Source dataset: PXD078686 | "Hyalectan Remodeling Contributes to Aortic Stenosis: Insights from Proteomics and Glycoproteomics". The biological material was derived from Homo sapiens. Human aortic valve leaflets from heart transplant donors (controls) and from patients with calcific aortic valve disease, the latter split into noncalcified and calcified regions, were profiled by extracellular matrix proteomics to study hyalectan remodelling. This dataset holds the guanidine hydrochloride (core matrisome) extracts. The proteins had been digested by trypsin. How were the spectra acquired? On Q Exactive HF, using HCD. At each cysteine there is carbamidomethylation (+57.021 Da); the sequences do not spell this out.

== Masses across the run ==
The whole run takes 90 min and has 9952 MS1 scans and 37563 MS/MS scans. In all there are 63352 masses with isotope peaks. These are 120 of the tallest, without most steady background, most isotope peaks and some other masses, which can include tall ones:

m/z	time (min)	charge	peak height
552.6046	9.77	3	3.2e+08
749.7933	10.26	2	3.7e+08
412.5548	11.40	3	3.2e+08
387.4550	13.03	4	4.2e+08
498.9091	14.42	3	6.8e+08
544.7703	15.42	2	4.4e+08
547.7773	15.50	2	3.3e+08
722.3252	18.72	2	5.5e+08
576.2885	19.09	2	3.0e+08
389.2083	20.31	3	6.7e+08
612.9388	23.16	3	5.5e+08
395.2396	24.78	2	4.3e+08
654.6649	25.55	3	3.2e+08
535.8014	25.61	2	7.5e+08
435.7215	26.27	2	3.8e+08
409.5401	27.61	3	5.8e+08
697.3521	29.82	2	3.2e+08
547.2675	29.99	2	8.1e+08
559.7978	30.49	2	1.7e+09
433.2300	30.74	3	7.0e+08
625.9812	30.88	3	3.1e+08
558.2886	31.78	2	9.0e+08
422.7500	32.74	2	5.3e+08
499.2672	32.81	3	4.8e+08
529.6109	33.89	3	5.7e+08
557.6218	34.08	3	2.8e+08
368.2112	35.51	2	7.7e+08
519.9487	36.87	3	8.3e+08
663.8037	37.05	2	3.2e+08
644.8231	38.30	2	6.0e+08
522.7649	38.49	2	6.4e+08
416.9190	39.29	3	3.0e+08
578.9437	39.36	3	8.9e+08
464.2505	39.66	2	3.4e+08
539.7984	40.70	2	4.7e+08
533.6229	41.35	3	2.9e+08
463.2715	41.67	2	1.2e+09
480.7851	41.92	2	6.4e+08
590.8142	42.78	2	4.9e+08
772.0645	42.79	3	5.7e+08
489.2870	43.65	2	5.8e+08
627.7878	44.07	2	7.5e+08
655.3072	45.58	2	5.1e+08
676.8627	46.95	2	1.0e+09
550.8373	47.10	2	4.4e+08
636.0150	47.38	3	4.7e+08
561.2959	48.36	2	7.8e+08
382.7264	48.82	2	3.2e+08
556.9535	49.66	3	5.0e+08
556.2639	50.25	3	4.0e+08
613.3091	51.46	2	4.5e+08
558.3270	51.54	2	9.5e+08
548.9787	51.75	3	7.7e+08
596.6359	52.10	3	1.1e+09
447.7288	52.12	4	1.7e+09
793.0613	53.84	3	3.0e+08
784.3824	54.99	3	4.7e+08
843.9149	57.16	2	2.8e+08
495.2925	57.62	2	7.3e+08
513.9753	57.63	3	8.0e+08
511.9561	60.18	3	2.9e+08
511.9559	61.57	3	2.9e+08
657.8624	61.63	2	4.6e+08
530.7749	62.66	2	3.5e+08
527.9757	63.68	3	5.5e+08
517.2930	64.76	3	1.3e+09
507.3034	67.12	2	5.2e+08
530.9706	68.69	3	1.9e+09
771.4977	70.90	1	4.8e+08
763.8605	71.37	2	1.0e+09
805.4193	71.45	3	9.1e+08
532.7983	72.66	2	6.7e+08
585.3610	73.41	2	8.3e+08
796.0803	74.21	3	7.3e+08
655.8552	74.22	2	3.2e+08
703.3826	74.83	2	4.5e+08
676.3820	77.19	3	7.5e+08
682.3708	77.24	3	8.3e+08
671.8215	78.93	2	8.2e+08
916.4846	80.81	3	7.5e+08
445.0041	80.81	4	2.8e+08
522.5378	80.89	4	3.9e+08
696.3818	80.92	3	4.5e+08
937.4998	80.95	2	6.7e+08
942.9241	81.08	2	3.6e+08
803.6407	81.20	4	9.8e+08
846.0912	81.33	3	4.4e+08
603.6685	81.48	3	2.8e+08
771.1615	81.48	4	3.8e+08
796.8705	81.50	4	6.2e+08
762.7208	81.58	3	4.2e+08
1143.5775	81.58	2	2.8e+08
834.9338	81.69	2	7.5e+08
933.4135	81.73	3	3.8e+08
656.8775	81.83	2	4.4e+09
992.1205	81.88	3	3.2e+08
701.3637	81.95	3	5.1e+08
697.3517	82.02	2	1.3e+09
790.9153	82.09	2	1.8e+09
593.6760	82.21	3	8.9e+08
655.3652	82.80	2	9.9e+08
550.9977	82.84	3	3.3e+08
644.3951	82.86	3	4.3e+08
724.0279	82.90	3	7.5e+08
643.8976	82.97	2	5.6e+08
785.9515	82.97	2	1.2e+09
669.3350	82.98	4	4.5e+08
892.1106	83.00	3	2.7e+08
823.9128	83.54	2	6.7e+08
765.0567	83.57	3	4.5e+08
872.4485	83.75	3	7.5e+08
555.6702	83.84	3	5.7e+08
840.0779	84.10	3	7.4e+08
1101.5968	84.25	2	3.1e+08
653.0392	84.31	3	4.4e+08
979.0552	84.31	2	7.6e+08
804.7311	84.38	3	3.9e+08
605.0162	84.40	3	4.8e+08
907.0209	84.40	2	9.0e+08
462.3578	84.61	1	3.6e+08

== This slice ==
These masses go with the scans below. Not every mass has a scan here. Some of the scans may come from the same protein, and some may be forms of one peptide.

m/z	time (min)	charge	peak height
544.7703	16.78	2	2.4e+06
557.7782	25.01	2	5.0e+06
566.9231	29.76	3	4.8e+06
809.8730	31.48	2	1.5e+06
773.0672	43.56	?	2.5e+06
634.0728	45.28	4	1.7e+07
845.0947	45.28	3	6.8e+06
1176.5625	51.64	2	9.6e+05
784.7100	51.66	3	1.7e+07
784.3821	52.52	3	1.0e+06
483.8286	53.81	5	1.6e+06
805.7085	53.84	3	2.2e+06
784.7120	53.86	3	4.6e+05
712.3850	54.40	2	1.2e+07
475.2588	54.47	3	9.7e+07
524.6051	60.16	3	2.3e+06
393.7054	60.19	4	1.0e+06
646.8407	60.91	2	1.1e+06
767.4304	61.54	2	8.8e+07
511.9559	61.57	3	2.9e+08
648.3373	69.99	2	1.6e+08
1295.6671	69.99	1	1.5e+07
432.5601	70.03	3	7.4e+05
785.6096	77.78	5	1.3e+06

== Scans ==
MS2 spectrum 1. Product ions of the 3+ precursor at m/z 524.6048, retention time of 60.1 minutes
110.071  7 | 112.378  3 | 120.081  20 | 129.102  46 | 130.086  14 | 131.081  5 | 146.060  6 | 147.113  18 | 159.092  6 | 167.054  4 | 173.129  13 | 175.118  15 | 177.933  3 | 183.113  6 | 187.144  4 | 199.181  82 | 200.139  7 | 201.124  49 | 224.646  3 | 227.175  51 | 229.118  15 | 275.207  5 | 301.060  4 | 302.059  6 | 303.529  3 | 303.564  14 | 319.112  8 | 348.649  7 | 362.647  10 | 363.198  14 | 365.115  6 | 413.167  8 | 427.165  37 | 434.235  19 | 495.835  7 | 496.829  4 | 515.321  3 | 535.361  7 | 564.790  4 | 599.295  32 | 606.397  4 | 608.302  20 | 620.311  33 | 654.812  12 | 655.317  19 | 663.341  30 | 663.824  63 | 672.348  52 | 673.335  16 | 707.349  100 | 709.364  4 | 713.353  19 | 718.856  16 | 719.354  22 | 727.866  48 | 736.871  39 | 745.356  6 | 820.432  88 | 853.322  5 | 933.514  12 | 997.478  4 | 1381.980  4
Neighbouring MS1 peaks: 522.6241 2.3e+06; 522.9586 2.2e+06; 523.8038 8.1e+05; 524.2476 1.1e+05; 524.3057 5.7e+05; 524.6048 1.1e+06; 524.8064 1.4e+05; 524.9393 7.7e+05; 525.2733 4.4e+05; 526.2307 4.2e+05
Fragment assignments: y1 (147.113) | y2 (275.207) | y4 (535.361) | y5 (606.397) | y11^2 (672.348) | y12^2 (736.871) | b2 (229.118) | b7 (853.322) | b12^2 (713.353) | y1-H2O (129.102) | y1-NH3 (130.086) | y10-NH3^2 (620.311) | y11-H2O^2 (663.341) | y12-H2O^2 (727.866) | a2 (201.124) | immonium F (120.081)
Potential peptides: {"VESLQEEIAFLKK with a calcium ion in place of two protons (+37.947 Da); the site is not settled": "high, 90%"}
Source protein: Vimentin (VIM, P08670)

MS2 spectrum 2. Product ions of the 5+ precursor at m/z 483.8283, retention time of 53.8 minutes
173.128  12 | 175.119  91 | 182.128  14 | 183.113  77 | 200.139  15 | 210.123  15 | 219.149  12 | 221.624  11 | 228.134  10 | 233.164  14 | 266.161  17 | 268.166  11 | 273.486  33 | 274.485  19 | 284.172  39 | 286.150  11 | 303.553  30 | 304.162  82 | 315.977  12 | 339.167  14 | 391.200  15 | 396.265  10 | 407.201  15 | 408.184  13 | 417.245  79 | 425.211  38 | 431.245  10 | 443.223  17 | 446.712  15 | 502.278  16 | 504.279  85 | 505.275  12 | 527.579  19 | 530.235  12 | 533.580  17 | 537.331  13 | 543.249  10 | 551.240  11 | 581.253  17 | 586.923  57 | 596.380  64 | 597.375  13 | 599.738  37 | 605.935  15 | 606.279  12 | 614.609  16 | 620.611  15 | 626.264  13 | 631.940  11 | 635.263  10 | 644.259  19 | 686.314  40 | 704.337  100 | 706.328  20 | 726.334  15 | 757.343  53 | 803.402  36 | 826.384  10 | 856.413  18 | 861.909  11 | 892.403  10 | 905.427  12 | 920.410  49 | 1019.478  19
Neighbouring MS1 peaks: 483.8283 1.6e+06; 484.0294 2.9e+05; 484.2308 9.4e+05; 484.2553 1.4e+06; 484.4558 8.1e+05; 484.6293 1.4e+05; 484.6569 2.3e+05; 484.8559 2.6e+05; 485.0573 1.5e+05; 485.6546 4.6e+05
Fragment assignments: y1 (175.119) | y2 (304.162) | y3 (417.245) | y4 (504.279) | y8 (905.427) | y14^3 (533.580) | y15^3 (586.923) | y16^3 (620.611) | b2 (228.134) | b4 (443.223) | y2-H2O (286.150) | b2-H2O (210.123) | b3-NH3 (339.167) | b4-H2O (425.211) | b15-NH3^2 (826.384) | a2 (200.139)
Potential peptides: {"QVQSLTCEVDALKGTNESLER plus a calcium ion in place of two protons (+37.947 Da), site not determined": "high, 90%"}
Source protein: Vimentin (VIM, P08670)

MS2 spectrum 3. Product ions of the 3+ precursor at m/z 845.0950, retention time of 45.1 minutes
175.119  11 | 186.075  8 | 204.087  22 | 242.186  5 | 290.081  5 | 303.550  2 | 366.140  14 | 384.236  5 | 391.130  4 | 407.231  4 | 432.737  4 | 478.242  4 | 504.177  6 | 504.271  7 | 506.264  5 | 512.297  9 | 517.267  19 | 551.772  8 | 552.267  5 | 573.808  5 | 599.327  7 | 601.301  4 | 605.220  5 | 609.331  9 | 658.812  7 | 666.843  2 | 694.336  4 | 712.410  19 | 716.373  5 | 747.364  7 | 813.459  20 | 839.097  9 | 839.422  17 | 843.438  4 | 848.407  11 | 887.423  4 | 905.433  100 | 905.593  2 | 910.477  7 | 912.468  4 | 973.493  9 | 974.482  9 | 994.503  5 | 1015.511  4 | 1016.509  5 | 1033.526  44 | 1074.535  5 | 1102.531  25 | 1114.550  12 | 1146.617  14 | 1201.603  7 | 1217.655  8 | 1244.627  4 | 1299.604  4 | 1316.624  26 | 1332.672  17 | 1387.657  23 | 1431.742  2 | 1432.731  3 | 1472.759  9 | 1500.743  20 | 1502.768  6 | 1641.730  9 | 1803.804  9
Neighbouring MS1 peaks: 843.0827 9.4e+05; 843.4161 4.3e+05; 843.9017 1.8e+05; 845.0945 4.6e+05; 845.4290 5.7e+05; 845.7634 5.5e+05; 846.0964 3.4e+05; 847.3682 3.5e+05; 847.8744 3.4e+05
Relative to scan 2, the neutral mass is about 118.16 Da heavier. Shared peaks include scan 2's y1, y4 and y8.
Fragment assignments: y1 (175.119) | y4 (504.271) | y6 (747.364) | y7 (848.407) | y8 (905.433) | y9 (1033.526) | y9^2 (517.267) | y10 (1146.617) | y10^2 (573.808) | y11 (1217.655) | y11^2 (609.331) | y12 (1332.672) | y12^2 (666.843) | y13 (1431.742) | y13^2 (716.373) | b3 (384.236) | b4 (512.297) | b5 (599.327) | b6 (712.410) | b7 (813.459) | b7^2 (407.231) | b8 (973.493) | b9 (1102.531) | b9^2 (551.772) | b10 (1201.603) | b10^2 (601.301) | b11 (1316.624) | b11^2 (658.812) | b12 (1387.657) | b12^2 (694.336) | b13 (1500.743) | b15^2 (843.438) | b18^2 (1015.511) | y8-H2O (887.423) | y9-NH3 (1016.509) | b8-H2O^2 (478.242) | b11-NH3 (1299.604) | a9 (1074.535) | a13 (1472.759) | prec-H2O^3 (839.097) | prec-NH3^3 (839.422) | internal LK (242.186) | internal CE (290.081) | internal TCE (391.130) | internal CEVD (504.177)
Potential peptides: {"RQVQSLTCEVDALKGTNESLER": "very high, 99%"}
Source protein: Vimentin (VIM, P08670)

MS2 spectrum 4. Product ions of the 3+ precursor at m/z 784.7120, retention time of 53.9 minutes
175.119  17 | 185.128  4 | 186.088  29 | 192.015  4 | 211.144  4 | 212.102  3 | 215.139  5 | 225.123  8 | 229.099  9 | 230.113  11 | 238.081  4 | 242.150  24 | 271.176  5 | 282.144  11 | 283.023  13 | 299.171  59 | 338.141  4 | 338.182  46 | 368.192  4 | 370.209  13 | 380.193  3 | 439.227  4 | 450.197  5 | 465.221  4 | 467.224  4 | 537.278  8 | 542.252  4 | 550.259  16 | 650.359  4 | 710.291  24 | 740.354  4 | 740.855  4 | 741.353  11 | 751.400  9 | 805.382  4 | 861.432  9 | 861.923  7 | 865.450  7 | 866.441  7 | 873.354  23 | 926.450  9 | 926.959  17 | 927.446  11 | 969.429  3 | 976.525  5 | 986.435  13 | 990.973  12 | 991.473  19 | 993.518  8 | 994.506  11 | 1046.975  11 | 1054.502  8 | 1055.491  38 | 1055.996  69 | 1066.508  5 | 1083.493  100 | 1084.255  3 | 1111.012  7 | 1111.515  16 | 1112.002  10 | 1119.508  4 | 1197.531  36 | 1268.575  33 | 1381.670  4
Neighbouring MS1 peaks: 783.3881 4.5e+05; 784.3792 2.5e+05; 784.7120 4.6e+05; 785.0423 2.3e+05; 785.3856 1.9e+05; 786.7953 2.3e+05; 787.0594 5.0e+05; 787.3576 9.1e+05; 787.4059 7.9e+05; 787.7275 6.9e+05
Fragment assignments: y1 (175.119) | y4 (537.278) | y5 (650.359) | y6 (751.400) | y7 (866.441) | y9 (1066.508) | y12^2 (740.855) | y14^2 (861.432) | y15^2 (926.959) | y16^2 (991.473) | y17^2 (1055.996) | b2 (242.150) | y17-H2O^2 (1046.975) | y18-H2O^2 (1111.012) | y18-NH3^2 (1111.515) | b2-NH3 (225.123) | b10-H2O (1268.575)
Potential peptides: {"LQEEMLQREEAEN[+0.9840]TLQSFR": "moderate, 80%", "LQEEMLQ[+0.9840]REEAENTLQSFR": "very low, 5%"}
The fragments leave the site open.
Source protein: Vimentin (VIM, P08670)

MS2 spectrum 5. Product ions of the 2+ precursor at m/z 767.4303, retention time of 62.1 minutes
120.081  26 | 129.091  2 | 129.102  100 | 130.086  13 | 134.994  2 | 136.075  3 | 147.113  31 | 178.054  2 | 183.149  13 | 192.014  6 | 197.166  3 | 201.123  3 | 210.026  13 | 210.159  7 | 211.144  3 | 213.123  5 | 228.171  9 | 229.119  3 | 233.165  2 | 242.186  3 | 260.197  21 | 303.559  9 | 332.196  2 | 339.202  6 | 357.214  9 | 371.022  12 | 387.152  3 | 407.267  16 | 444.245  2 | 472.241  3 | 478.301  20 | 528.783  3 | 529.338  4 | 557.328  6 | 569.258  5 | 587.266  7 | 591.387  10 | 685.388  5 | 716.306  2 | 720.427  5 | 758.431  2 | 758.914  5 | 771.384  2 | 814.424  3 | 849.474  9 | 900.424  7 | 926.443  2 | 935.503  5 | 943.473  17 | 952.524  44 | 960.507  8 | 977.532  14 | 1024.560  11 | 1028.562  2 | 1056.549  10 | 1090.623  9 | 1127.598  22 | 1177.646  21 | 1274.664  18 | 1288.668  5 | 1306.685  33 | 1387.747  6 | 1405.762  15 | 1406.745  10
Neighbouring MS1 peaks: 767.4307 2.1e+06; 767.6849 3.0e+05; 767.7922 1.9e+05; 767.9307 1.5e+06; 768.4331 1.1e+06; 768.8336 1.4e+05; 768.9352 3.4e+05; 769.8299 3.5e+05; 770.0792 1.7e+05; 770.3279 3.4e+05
Fragment assignments: y1 (147.113) | y2 (260.197) | y3 (407.267) | y4 (478.301) | y5 (591.387) | y6 (720.427) | y7 (849.474) | y8 (977.532) | y9 (1090.623) | y10 (1177.646) | y11 (1306.685) | y12 (1405.762) | b2 (228.171) | b3 (357.214) | b4 (444.245) | b5 (557.328) | b6 (685.388) | b7 (814.424) | b8 (943.473) | b8^2 (472.241) | b9 (1056.549) | b9^2 (528.783) | b10 (1127.598) | b11 (1274.664) | b12 (1387.747) | y1-H2O (129.102) | y1-NH3 (130.086) | y2-H2O (242.186) | y8-NH3 (960.507) | y11-H2O (1288.668) | b2-H2O (210.159) | b2-NH3 (211.144) | b3-H2O (339.202) | b8-NH3 (926.443) | a5 (529.338) | a9 (1028.562) | prec-H2O^2 (758.431) | prec-NH3^2 (758.914) | internal SL (201.123) | internal VE (229.119) | internal IAF (332.196) | internal QEE (387.152) | immonium F (120.081)
Potential peptides: {"KVESLQEEIAFLK": "very high, 99%"}
Source protein: Vimentin (VIM, P08670)

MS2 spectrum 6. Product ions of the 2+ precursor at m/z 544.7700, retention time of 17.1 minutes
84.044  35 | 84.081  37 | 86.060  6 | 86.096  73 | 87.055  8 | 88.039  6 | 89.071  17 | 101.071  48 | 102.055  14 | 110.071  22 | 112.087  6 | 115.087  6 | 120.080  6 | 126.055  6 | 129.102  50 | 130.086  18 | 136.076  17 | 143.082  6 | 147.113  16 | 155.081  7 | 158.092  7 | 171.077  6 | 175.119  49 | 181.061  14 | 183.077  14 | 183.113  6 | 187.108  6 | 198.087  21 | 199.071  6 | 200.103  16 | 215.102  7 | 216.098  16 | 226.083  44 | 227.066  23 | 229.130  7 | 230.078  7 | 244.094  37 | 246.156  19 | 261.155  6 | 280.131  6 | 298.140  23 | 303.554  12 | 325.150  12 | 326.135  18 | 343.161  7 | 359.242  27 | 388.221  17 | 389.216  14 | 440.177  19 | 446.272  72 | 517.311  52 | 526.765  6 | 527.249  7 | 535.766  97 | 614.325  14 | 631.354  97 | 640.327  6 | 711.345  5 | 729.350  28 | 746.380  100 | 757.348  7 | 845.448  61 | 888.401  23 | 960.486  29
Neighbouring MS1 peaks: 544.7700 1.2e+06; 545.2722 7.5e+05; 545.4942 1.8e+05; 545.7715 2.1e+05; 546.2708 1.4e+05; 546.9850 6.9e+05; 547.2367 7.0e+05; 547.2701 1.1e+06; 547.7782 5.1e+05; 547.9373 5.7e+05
Fragment assignments: y1 (175.119) | y2 (246.156) | y3 (359.242) | y4 (446.272) | y5 (517.311) | y6 (631.354) | y7 (746.380) | y8 (845.448) | y9 (960.486) | b2 (244.094) | b3 (343.161) | y1-NH3 (158.092) | y2-NH3 (229.130) | y6-NH3 (614.325) | y7-NH3 (729.350) | b2-H2O (226.083) | b2-NH3 (227.066) | b3-H2O (325.150) | b3-NH3 (326.135) | b4-H2O (440.177) | a1 (101.071) | a2 (216.098) | prec-H2O^2 (535.766) | internal DV-CO (187.108) | internal DV (215.102) | internal DN (230.078) | immonium Q-NH3 (84.044) | immonium L/I (86.096) | immonium N (87.055) | immonium D (88.039) | immonium R-NH3 (112.087)
Potential peptides: {"QDVDNASLAR": "very high, 99%"}
Source protein: Vimentin (VIM, P08670)

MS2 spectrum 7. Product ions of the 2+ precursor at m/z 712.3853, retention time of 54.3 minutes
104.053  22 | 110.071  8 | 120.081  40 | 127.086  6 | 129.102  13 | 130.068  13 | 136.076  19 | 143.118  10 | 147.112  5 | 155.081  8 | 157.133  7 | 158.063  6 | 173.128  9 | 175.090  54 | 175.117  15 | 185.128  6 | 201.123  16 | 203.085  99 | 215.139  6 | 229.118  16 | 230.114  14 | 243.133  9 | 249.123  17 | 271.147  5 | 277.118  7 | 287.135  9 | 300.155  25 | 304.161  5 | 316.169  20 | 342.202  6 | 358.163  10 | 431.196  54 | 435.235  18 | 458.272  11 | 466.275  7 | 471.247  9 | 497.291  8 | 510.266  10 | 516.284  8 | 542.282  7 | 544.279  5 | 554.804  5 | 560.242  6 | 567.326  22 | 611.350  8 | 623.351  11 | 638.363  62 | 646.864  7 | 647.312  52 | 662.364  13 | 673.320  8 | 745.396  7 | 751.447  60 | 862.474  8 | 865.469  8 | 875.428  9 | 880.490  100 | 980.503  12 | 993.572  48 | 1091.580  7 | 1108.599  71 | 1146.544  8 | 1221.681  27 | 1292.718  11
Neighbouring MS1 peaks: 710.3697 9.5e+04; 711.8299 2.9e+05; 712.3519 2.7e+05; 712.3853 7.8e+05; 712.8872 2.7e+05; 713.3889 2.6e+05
Fragment assignments: y1 (147.112) | y3 (466.275) | y4 (567.326) | y5 (638.363) | y6 (751.447) | y7 (880.490) | y8 (993.572) | y8^2 (497.291) | y9 (1108.599) | y9^2 (554.804) | y10 (1221.681) | y10^2 (611.350) | y11 (1292.718) | y11^2 (646.864) | b2 (203.085) | b3 (316.169) | b4 (431.196) | b5 (544.279) | b6 (673.320) | y1-H2O (129.102) | y7-H2O (862.474) | y9-NH3 (1091.580) | a2 (175.090) | a5 (516.284) | internal AL-CO (157.133) | internal AL (185.128) | internal LD-CO (201.123) | internal IE-CO (215.139) | internal LD (229.118) | internal IE (243.133) | internal ALD (300.155) | internal LDI (342.202) | internal DIE (358.163) | internal LDIE (471.247) | immonium M (104.053) | immonium Y (136.076)
Potential peptides: {"MALDIEIATYRK": "very high, 99%"}
Source protein: Vimentin (VIM, P08670) (or a close relative)
Looks chimeric with: FEDGVLDPDYPR [z=2] - y1 (175.117) | b2 (277.118) | y3 (435.235) | y5 (647.312) | y7 (875.428) | y10 (1146.544)

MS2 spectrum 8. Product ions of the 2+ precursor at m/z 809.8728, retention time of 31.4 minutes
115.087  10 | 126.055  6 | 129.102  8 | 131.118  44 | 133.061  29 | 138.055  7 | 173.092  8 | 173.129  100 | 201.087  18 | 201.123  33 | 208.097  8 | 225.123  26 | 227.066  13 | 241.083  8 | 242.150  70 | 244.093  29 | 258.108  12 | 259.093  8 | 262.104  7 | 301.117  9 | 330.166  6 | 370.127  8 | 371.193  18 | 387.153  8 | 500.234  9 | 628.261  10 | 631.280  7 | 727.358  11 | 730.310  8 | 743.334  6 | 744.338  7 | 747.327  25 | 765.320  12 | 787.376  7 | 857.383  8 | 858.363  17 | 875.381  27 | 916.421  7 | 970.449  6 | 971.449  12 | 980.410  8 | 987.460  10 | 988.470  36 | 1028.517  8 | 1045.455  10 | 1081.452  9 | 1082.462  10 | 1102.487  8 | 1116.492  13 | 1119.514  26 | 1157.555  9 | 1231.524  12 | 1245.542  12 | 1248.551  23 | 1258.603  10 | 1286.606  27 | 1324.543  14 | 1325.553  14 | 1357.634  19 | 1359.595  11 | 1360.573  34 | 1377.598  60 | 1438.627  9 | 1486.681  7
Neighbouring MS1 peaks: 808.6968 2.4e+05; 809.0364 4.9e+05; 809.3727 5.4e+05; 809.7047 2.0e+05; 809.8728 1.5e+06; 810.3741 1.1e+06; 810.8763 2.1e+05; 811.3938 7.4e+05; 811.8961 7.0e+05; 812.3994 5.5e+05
Fragment assignments: y1 (133.061) | y2 (262.104) | y6 (747.327) | y7 (875.381) | y8 (988.470) | y9 (1119.514) | y10 (1248.551) | y11 (1377.598) | b2 (242.150) | b3 (371.193) | b4 (500.234) | b5 (631.280) | b8 (1028.517) | b9 (1157.555) | b10 (1286.606) | b11 (1357.634) | b12 (1486.681) | y2-H2O (244.093) | y6-NH3 (730.310) | y7-H2O (857.383) | y7-NH3 (858.363) | y8-H2O (970.449) | y8-NH3 (971.449) | y9-NH3 (1102.487) | y10-NH3 (1231.524) | y11-H2O (1359.595) | y11-NH3 (1360.573) | b2-NH3 (225.123) | a10 (1258.603) | internal EA-CO (173.092) | internal EA (201.087) | internal EE-H2O (241.083) | internal QE (258.108) | internal EE (259.093) | internal QEE (387.153)
Potential peptides: {"LQEEMLQREEAEN": "very high, 99%"}
Source protein: Vimentin (VIM, P08670)

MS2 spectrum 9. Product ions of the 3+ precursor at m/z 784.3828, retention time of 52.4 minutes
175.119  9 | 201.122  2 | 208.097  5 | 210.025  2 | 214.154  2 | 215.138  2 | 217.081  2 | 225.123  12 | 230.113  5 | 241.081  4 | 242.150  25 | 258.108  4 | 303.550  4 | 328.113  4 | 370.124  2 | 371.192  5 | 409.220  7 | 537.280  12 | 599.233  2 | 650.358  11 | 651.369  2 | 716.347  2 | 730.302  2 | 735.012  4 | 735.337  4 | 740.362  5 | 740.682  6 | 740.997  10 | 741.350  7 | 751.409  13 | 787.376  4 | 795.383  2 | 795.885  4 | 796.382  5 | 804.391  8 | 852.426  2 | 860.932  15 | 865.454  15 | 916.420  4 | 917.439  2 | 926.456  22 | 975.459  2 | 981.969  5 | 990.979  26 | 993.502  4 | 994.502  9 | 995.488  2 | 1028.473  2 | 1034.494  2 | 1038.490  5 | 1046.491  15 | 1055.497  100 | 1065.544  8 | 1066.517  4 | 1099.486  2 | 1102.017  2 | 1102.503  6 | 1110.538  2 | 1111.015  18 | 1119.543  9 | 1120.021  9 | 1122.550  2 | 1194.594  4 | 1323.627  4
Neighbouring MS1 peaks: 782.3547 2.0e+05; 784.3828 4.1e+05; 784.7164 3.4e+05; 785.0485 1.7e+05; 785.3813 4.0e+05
Compared with scan 8, this peptide measures about 732.40 Da heavier. The peaks in common include that scan's b2 and b3. Shifted by that mass: that scan's y1 to 865.454 (y7 here), y2 to 994.502 (y8 here).
Fragment assignments: y1 (175.119) | y3 (409.220) | y4 (537.280) | y5 (650.358) | y6 (751.409) | y7 (865.454) | y8 (994.502) | y9 (1065.544) | y10 (1194.594) | y11 (1323.627) | y12^2 (740.362) | y13^2 (804.391) | y14^2 (860.932) | y15^2 (926.456) | y16^2 (990.979) | y17^2 (1055.497) | y18^2 (1119.543) | b2 (242.150) | b3 (371.192) | y13-H2O^2 (795.383) | y13-NH3^2 (795.885) | y14-NH3^2 (852.426) | y15-H2O^2 (917.439) | y16-H2O^2 (981.969) | y17-H2O^2 (1046.491) | y18-H2O^2 (1110.538) | y18-NH3^2 (1111.015) | b2-NH3 (225.123) | b12-NH3^2 (735.337) | a2 (214.154) | internal TL (215.138) | internal QE-CO (230.113) | internal QE (258.108) | y13-NH3^2 iso1 (796.382)
Potential peptides: {"LQEEMLQREEAENTLQSFR": "very high, 99%"}
Source protein: Vimentin (VIM, P08670)

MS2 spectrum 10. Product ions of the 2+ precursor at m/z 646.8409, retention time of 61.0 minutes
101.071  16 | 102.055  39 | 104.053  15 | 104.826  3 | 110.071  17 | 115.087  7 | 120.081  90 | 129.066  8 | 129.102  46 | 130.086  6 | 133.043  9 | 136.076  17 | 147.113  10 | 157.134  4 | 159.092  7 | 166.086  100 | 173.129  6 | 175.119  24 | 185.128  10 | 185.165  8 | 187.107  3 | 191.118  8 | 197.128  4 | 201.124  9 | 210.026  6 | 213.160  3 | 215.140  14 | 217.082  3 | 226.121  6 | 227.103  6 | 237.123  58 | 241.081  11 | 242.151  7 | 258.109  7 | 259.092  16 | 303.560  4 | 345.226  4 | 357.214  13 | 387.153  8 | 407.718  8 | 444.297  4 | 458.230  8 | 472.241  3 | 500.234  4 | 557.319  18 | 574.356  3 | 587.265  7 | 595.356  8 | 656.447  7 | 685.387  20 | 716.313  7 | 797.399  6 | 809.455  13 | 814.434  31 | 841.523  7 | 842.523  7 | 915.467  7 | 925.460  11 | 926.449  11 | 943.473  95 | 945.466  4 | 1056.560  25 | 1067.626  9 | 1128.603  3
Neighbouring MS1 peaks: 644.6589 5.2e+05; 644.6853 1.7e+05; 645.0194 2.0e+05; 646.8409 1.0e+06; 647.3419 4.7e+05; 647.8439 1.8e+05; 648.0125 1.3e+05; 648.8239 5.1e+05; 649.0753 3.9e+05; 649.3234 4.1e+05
Against scan 5, the neutral mass is about 241.18 Da lighter. Recurring here: scan 5's b3, b6, b7, b8, b8^2 and b9. Shifted by that mass: scan 5's y3 to 166.086 (y1 here), y4 to 237.123 (y2 here).
Fragment assignments: y1 (166.086) | y2 (237.123) | b3 (357.214) | b6 (685.387) | b7 (814.434) | b7^2 (407.718) | b8 (943.473) | b8^2 (472.241) | b9 (1056.560) | b7-NH3 (797.399) | b8-H2O (925.460) | b8-NH3 (926.449) | internal IA-CO (157.134) | internal SL-CO (173.129) | internal IA (185.128) | internal SL (201.124) | internal ES (217.082) | internal EE-H2O (241.081) | internal LQ (242.151) | internal QE (258.109) | internal EE (259.092) | internal QEE (387.153) | internal LQEE (500.234) | immonium Q (101.071) | immonium E (102.055) | immonium F (120.081)
Potential peptides: {"KVESLQEEIAF": "very high, 99%"}
Source protein: Vimentin (VIM, P08670)

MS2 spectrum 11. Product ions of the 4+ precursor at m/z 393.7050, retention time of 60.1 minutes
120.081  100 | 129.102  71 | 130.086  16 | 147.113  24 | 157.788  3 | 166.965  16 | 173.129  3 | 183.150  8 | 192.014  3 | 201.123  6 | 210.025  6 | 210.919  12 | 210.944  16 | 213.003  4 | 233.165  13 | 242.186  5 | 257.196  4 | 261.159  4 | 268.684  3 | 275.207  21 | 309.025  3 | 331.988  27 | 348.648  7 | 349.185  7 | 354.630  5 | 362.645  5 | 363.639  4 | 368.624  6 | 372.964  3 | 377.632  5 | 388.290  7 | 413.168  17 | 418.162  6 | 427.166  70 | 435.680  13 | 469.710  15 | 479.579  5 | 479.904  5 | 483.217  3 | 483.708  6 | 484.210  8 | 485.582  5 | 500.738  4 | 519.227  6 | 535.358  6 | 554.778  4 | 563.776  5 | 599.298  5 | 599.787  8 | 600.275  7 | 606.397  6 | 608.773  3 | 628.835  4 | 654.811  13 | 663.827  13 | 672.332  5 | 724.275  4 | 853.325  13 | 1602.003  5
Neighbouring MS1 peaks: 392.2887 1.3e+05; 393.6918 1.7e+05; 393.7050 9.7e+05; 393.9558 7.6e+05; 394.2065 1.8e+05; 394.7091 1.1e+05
Same neutral mass as scan 1, in a different charge state and at about the same time. Shared peaks include that scan's b7, y1, y2, y4 and y5.
Fragment assignments: y1 (147.113) | y2 (275.207) | y3 (388.290) | y4 (535.358) | y5 (606.397) | y10^2 (628.835) | b6 (724.275) | b7 (853.325) | y1-H2O (129.102) | y1-NH3 (130.086) | y2-H2O (257.196) | y9-NH3^2 (563.776) | y11-NH3^2 (663.827) | a2 (201.123) | immonium F (120.081)
Potential peptides: {"VESLQEEIAFLKK with a calcium ion in place of two protons (+37.947 Da) (unlocalised)": "high, 90%"}
Source protein: Vimentin (VIM, P08670)

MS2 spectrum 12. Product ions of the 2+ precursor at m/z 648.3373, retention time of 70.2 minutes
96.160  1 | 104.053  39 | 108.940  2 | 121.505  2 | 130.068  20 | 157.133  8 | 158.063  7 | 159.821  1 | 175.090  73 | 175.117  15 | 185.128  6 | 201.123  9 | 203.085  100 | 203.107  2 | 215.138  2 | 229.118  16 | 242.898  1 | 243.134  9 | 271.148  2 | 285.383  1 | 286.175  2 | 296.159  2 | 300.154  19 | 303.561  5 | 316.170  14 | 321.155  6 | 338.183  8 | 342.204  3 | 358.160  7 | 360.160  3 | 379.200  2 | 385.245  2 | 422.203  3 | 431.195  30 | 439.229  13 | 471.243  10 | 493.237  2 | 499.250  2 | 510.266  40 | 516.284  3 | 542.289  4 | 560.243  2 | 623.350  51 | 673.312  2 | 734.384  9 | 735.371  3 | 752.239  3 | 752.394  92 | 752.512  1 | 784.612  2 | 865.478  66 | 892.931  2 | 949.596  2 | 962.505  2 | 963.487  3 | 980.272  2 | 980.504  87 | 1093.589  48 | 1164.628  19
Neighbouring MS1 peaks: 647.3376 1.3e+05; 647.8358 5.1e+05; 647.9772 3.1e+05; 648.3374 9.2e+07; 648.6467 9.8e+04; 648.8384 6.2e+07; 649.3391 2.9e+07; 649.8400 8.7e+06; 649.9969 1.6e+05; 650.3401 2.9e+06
Relative to scan 7, this peptide measures about 128.10 Da lighter. Shared peaks include that scan's b2, b3 and b4. Moved by the same mass: that scan's y3 to 338.183 (y2 here), y4 to 439.229 (y3 here), y5 to 510.266 (y4 here), y6 to 623.350 (y5 here), y7 to 752.394 (y6 here).
Fragment assignments: y1 (175.117) | y2 (338.183) | y3 (439.229) | y4 (510.266) | y5 (623.350) | y6 (752.394) | y7 (865.478) | y8 (980.504) | y9 (1093.589) | y10 (1164.628) | b2 (203.085) | b3 (316.170) | b4 (431.195) | y2-NH3 (321.155) | y3-NH3 (422.203) | y4-NH3 (493.237) | y6-H2O (734.384) | y6-NH3 (735.371) | y8-NH3 (963.487) | a2 (175.090) | internal AL-CO (157.133) | internal AL (185.128) | internal LD-CO (201.123) | internal IE-CO (215.138) | internal LD (229.118) | internal IE (243.134) | internal IAT (286.175) | internal ALD (300.154) | internal LDI (342.204) | internal DIE (358.160) | internal LDIE (471.243) | immonium M (104.053)
Potential peptides: {"MALDIEIATYR": "very high, 99%"}
Source protein: Vimentin (VIM, P08670) (or a close relative)

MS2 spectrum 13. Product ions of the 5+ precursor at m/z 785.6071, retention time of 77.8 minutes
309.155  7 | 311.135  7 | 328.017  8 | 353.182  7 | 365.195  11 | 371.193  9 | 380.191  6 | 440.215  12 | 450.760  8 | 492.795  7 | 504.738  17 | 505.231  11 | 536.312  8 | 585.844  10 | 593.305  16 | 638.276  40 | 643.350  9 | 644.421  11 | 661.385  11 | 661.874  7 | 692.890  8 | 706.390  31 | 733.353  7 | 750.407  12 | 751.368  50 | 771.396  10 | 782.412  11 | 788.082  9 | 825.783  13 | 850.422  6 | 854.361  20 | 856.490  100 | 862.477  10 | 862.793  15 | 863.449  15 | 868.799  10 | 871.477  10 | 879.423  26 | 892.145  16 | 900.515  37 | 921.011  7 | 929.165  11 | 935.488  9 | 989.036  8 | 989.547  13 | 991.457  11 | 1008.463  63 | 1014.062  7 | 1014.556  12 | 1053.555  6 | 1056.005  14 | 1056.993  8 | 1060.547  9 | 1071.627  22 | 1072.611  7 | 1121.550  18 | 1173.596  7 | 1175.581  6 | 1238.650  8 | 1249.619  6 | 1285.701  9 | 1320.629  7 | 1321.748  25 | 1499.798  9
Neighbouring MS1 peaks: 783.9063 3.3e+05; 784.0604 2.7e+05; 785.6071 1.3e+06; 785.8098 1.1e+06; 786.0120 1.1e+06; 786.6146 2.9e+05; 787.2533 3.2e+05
Fragment assignments: y6 (644.421) | y8 (856.490) | y9^2 (492.795) | y10 (1071.627) | y10^2 (536.312) | y11^2 (585.844) | y12 (1285.701) | y12^2 (643.350) | y13^2 (692.890) | y14 (1499.798) | y14^2 (750.407) | y16^2 (871.477) | y17^2 (921.011) | y18^2 (989.547) | y19^2 (1053.555) | y22^2 (1238.650) | y23^3 (868.799) | b3 (380.191) | b5 (638.276) | b6 (751.368) | b7 (879.423) | b7^2 (440.215) | b8 (1008.463) | b8^2 (504.738) | b9 (1121.550) | b10 (1249.619) | b11 (1320.629) | y16-H2O^2 (862.477) | y21-NH3^2 (1173.596) | b6-H2O (733.353) | internal EIQ-H2O (353.182) | internal QHV (365.195) | internal EIQ (371.193)
Potential peptides: {"LHEEEIQELQAQIQEQHVQ[+0.9840]IDVDVSKPDLTAALR": "moderate, 70%", "LHEEEIQELQAQIQEQ[+0.9840]HVQIDVDVSKPDLTAALR": "very low, 10%", "LHEEEIQELQAQIQ[+0.9840]EQHVQIDVDVSKPDLTAALR": "very low, 5%", "LHEEEIQELQAQIQEQHVQIDVDVSKPDLTAALR picked at isotope +1": "very low, 5%"}
Source protein: Vimentin (VIM, P08670)

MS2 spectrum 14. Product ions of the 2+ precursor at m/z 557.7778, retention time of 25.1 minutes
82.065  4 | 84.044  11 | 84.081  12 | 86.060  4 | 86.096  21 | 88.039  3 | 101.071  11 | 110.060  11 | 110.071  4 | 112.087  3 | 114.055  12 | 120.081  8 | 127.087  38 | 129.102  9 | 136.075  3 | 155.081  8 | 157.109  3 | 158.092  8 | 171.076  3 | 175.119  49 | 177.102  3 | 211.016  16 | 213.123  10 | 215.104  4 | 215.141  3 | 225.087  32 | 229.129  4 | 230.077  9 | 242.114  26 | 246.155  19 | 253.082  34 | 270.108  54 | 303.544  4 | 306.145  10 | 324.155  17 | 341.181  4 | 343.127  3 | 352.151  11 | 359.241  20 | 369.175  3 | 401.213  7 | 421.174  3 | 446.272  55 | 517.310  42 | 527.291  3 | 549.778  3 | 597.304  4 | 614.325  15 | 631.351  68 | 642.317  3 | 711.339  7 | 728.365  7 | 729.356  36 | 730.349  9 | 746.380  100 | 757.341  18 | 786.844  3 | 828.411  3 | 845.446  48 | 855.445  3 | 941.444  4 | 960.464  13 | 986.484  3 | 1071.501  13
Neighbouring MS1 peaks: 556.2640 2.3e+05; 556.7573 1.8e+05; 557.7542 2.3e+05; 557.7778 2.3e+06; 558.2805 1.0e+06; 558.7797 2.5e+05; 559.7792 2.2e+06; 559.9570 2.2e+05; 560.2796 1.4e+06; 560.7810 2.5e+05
Relative to scan 6, the neutral mass is about 26.02 Da heavier. The peaks in common include scan 6's y1, y2, y3, y4, y5, y6, y7 and y8. Moved by the same mass: that scan's b2 to 270.108, b3 to 369.175.
Fragment assignments: y1 (175.119) | y2 (246.155) | y3 (359.241) | y4 (446.272) | y5 (517.310) | y6 (631.351) | y7 (746.380) | y8 (845.446) | b1 (155.081) | b2 (270.108) | b3 (369.175) | y1-H2O (157.109) | y1-NH3 (158.092) | y2-NH3 (229.129) | y6-NH3 (614.325) | y7-H2O (728.365) | y7-NH3 (729.356) | b2-NH3 (253.082) | b3-NH3 (352.151) | a1 (127.087) | a2 (242.114) | a3 (341.181) | internal DV (215.104) | internal DN (230.077) | immonium Q-NH3 (84.044) | immonium L/I (86.096) | immonium D (88.039) | immonium Q (101.071) | immonium R-NH3 (112.087)
Potential peptides: {"[+26.0157]-QDVDNASLAR": "high, 85%"}
Source protein: Vimentin (VIM, P08670)

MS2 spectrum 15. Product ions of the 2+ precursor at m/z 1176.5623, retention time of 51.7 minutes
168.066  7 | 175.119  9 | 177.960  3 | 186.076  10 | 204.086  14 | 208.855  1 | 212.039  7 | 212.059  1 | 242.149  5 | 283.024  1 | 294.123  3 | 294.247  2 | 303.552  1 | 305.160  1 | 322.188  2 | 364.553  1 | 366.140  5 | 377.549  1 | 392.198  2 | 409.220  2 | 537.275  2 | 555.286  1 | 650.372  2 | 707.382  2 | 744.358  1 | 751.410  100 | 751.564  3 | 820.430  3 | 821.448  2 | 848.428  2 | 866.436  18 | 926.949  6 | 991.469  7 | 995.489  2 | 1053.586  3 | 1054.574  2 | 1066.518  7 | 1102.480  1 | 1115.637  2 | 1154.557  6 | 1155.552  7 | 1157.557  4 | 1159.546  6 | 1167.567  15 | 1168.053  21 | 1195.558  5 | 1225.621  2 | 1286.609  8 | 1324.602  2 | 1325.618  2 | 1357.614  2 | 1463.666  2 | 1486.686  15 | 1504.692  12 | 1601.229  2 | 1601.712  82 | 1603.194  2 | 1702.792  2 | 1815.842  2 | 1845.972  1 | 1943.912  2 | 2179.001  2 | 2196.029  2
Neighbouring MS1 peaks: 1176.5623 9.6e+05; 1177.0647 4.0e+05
Relative to scan 9, this peptide measures about 0.98 Da heavier. Shared peaks include scan 9's b2, y1, y3, y4 and y6. Shifted by that mass: scan 9's y7 to 866.436, y8 to 995.489, y9 to 1066.518, y10 to 1195.558, y11 to 1324.602.
Fragment assignments: y1 (175.119) | y2 (322.188) | y3 (409.220) | y4 (537.275) | y6 (751.410) | y7 (866.436) | y8 (995.489) | y9 (1066.518) | y10 (1195.558) | y11 (1324.602) | y15^2 (926.949) | y16^2 (991.469) | b2 (242.149) | b6 (744.358) | b9 (1157.557) | b10 (1286.609) | b12 (1486.686) | b13 (1601.712) | b15 (1815.842) | b16 (1943.912) | y2-NH3 (305.160) | y3-NH3 (392.198) | y7-H2O (848.428) | y12-NH3 (1463.666) | prec-H2O^2 (1167.567) | prec-NH3^2 (1168.053)
Potential peptides: {"LQEEMLQREEAEN[+0.9840]TLQSFR": "very high, 99%"}
Source protein: Vimentin (VIM, P08670)

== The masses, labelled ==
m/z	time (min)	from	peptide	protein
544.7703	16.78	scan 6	QDVDNASLAR	VIM
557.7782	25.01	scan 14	[+26.0157]-QDVDNASLAR	VIM
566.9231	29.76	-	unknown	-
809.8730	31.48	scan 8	LQEEMLQREEAEN	VIM
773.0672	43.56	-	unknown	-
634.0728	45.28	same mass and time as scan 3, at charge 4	RQVQSLTCEVDALKGTNESLER	VIM
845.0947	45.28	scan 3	RQVQSLTCEVDALKGTNESLER	VIM
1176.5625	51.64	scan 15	LQEEMLQREEAEN[+0.9840]TLQSFR	VIM
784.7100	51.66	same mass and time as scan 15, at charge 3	LQEEMLQREEAEN[+0.9840]TLQSFR	VIM
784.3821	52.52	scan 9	LQEEMLQREEAENTLQSFR	VIM
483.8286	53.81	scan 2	QVQSLTCEVDALKGTNESLER with a calcium ion in place of two protons (+37.947 Da); the site is not settled	VIM
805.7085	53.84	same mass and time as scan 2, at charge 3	QVQSLTCEVDALKGTNESLER with a calcium ion in place of two protons (+37.947 Da) (unlocalised)	VIM
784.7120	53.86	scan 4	LQEEMLQREEAEN[+0.9840]TLQSFR (site uncertain)	VIM
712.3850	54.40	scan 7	MALDIEIATYRK	VIM (or a close relative)
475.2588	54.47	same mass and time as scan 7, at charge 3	MALDIEIATYRK	VIM (or a close relative)
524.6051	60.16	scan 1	VESLQEEIAFLKK with a calcium ion in place of two protons (+37.947 Da); the site is not settled	VIM
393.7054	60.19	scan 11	VESLQEEIAFLKK, carrying a calcium ion in place of two protons (+37.947 Da) at an undetermined site	VIM
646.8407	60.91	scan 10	KVESLQEEIAF	VIM
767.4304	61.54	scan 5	KVESLQEEIAFLK	VIM
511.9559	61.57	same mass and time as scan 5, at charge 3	KVESLQEEIAFLK	VIM
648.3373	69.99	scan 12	MALDIEIATYR	VIM (or a close relative)
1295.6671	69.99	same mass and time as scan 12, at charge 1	MALDIEIATYR	VIM (or a close relative)
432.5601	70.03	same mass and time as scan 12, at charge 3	MALDIEIATYR	VIM (or a close relative)
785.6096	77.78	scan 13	LHEEEIQELQAQIQEQHVQ[+0.9840]IDVDVSKPDLTAALR (modification uncertain)	VIM

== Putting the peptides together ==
- Scans 1, 2, 3, 4, 5, 6, 7, 8, 9, 10, 11, 12, 13, 14 and 15: 11 peptides of Vimentin (VIM, P08670). These scans cover residues 189-217, 223-270, 321-342 and 391-402 of its 466 residues. 2 of the peptides could also come from a close relative.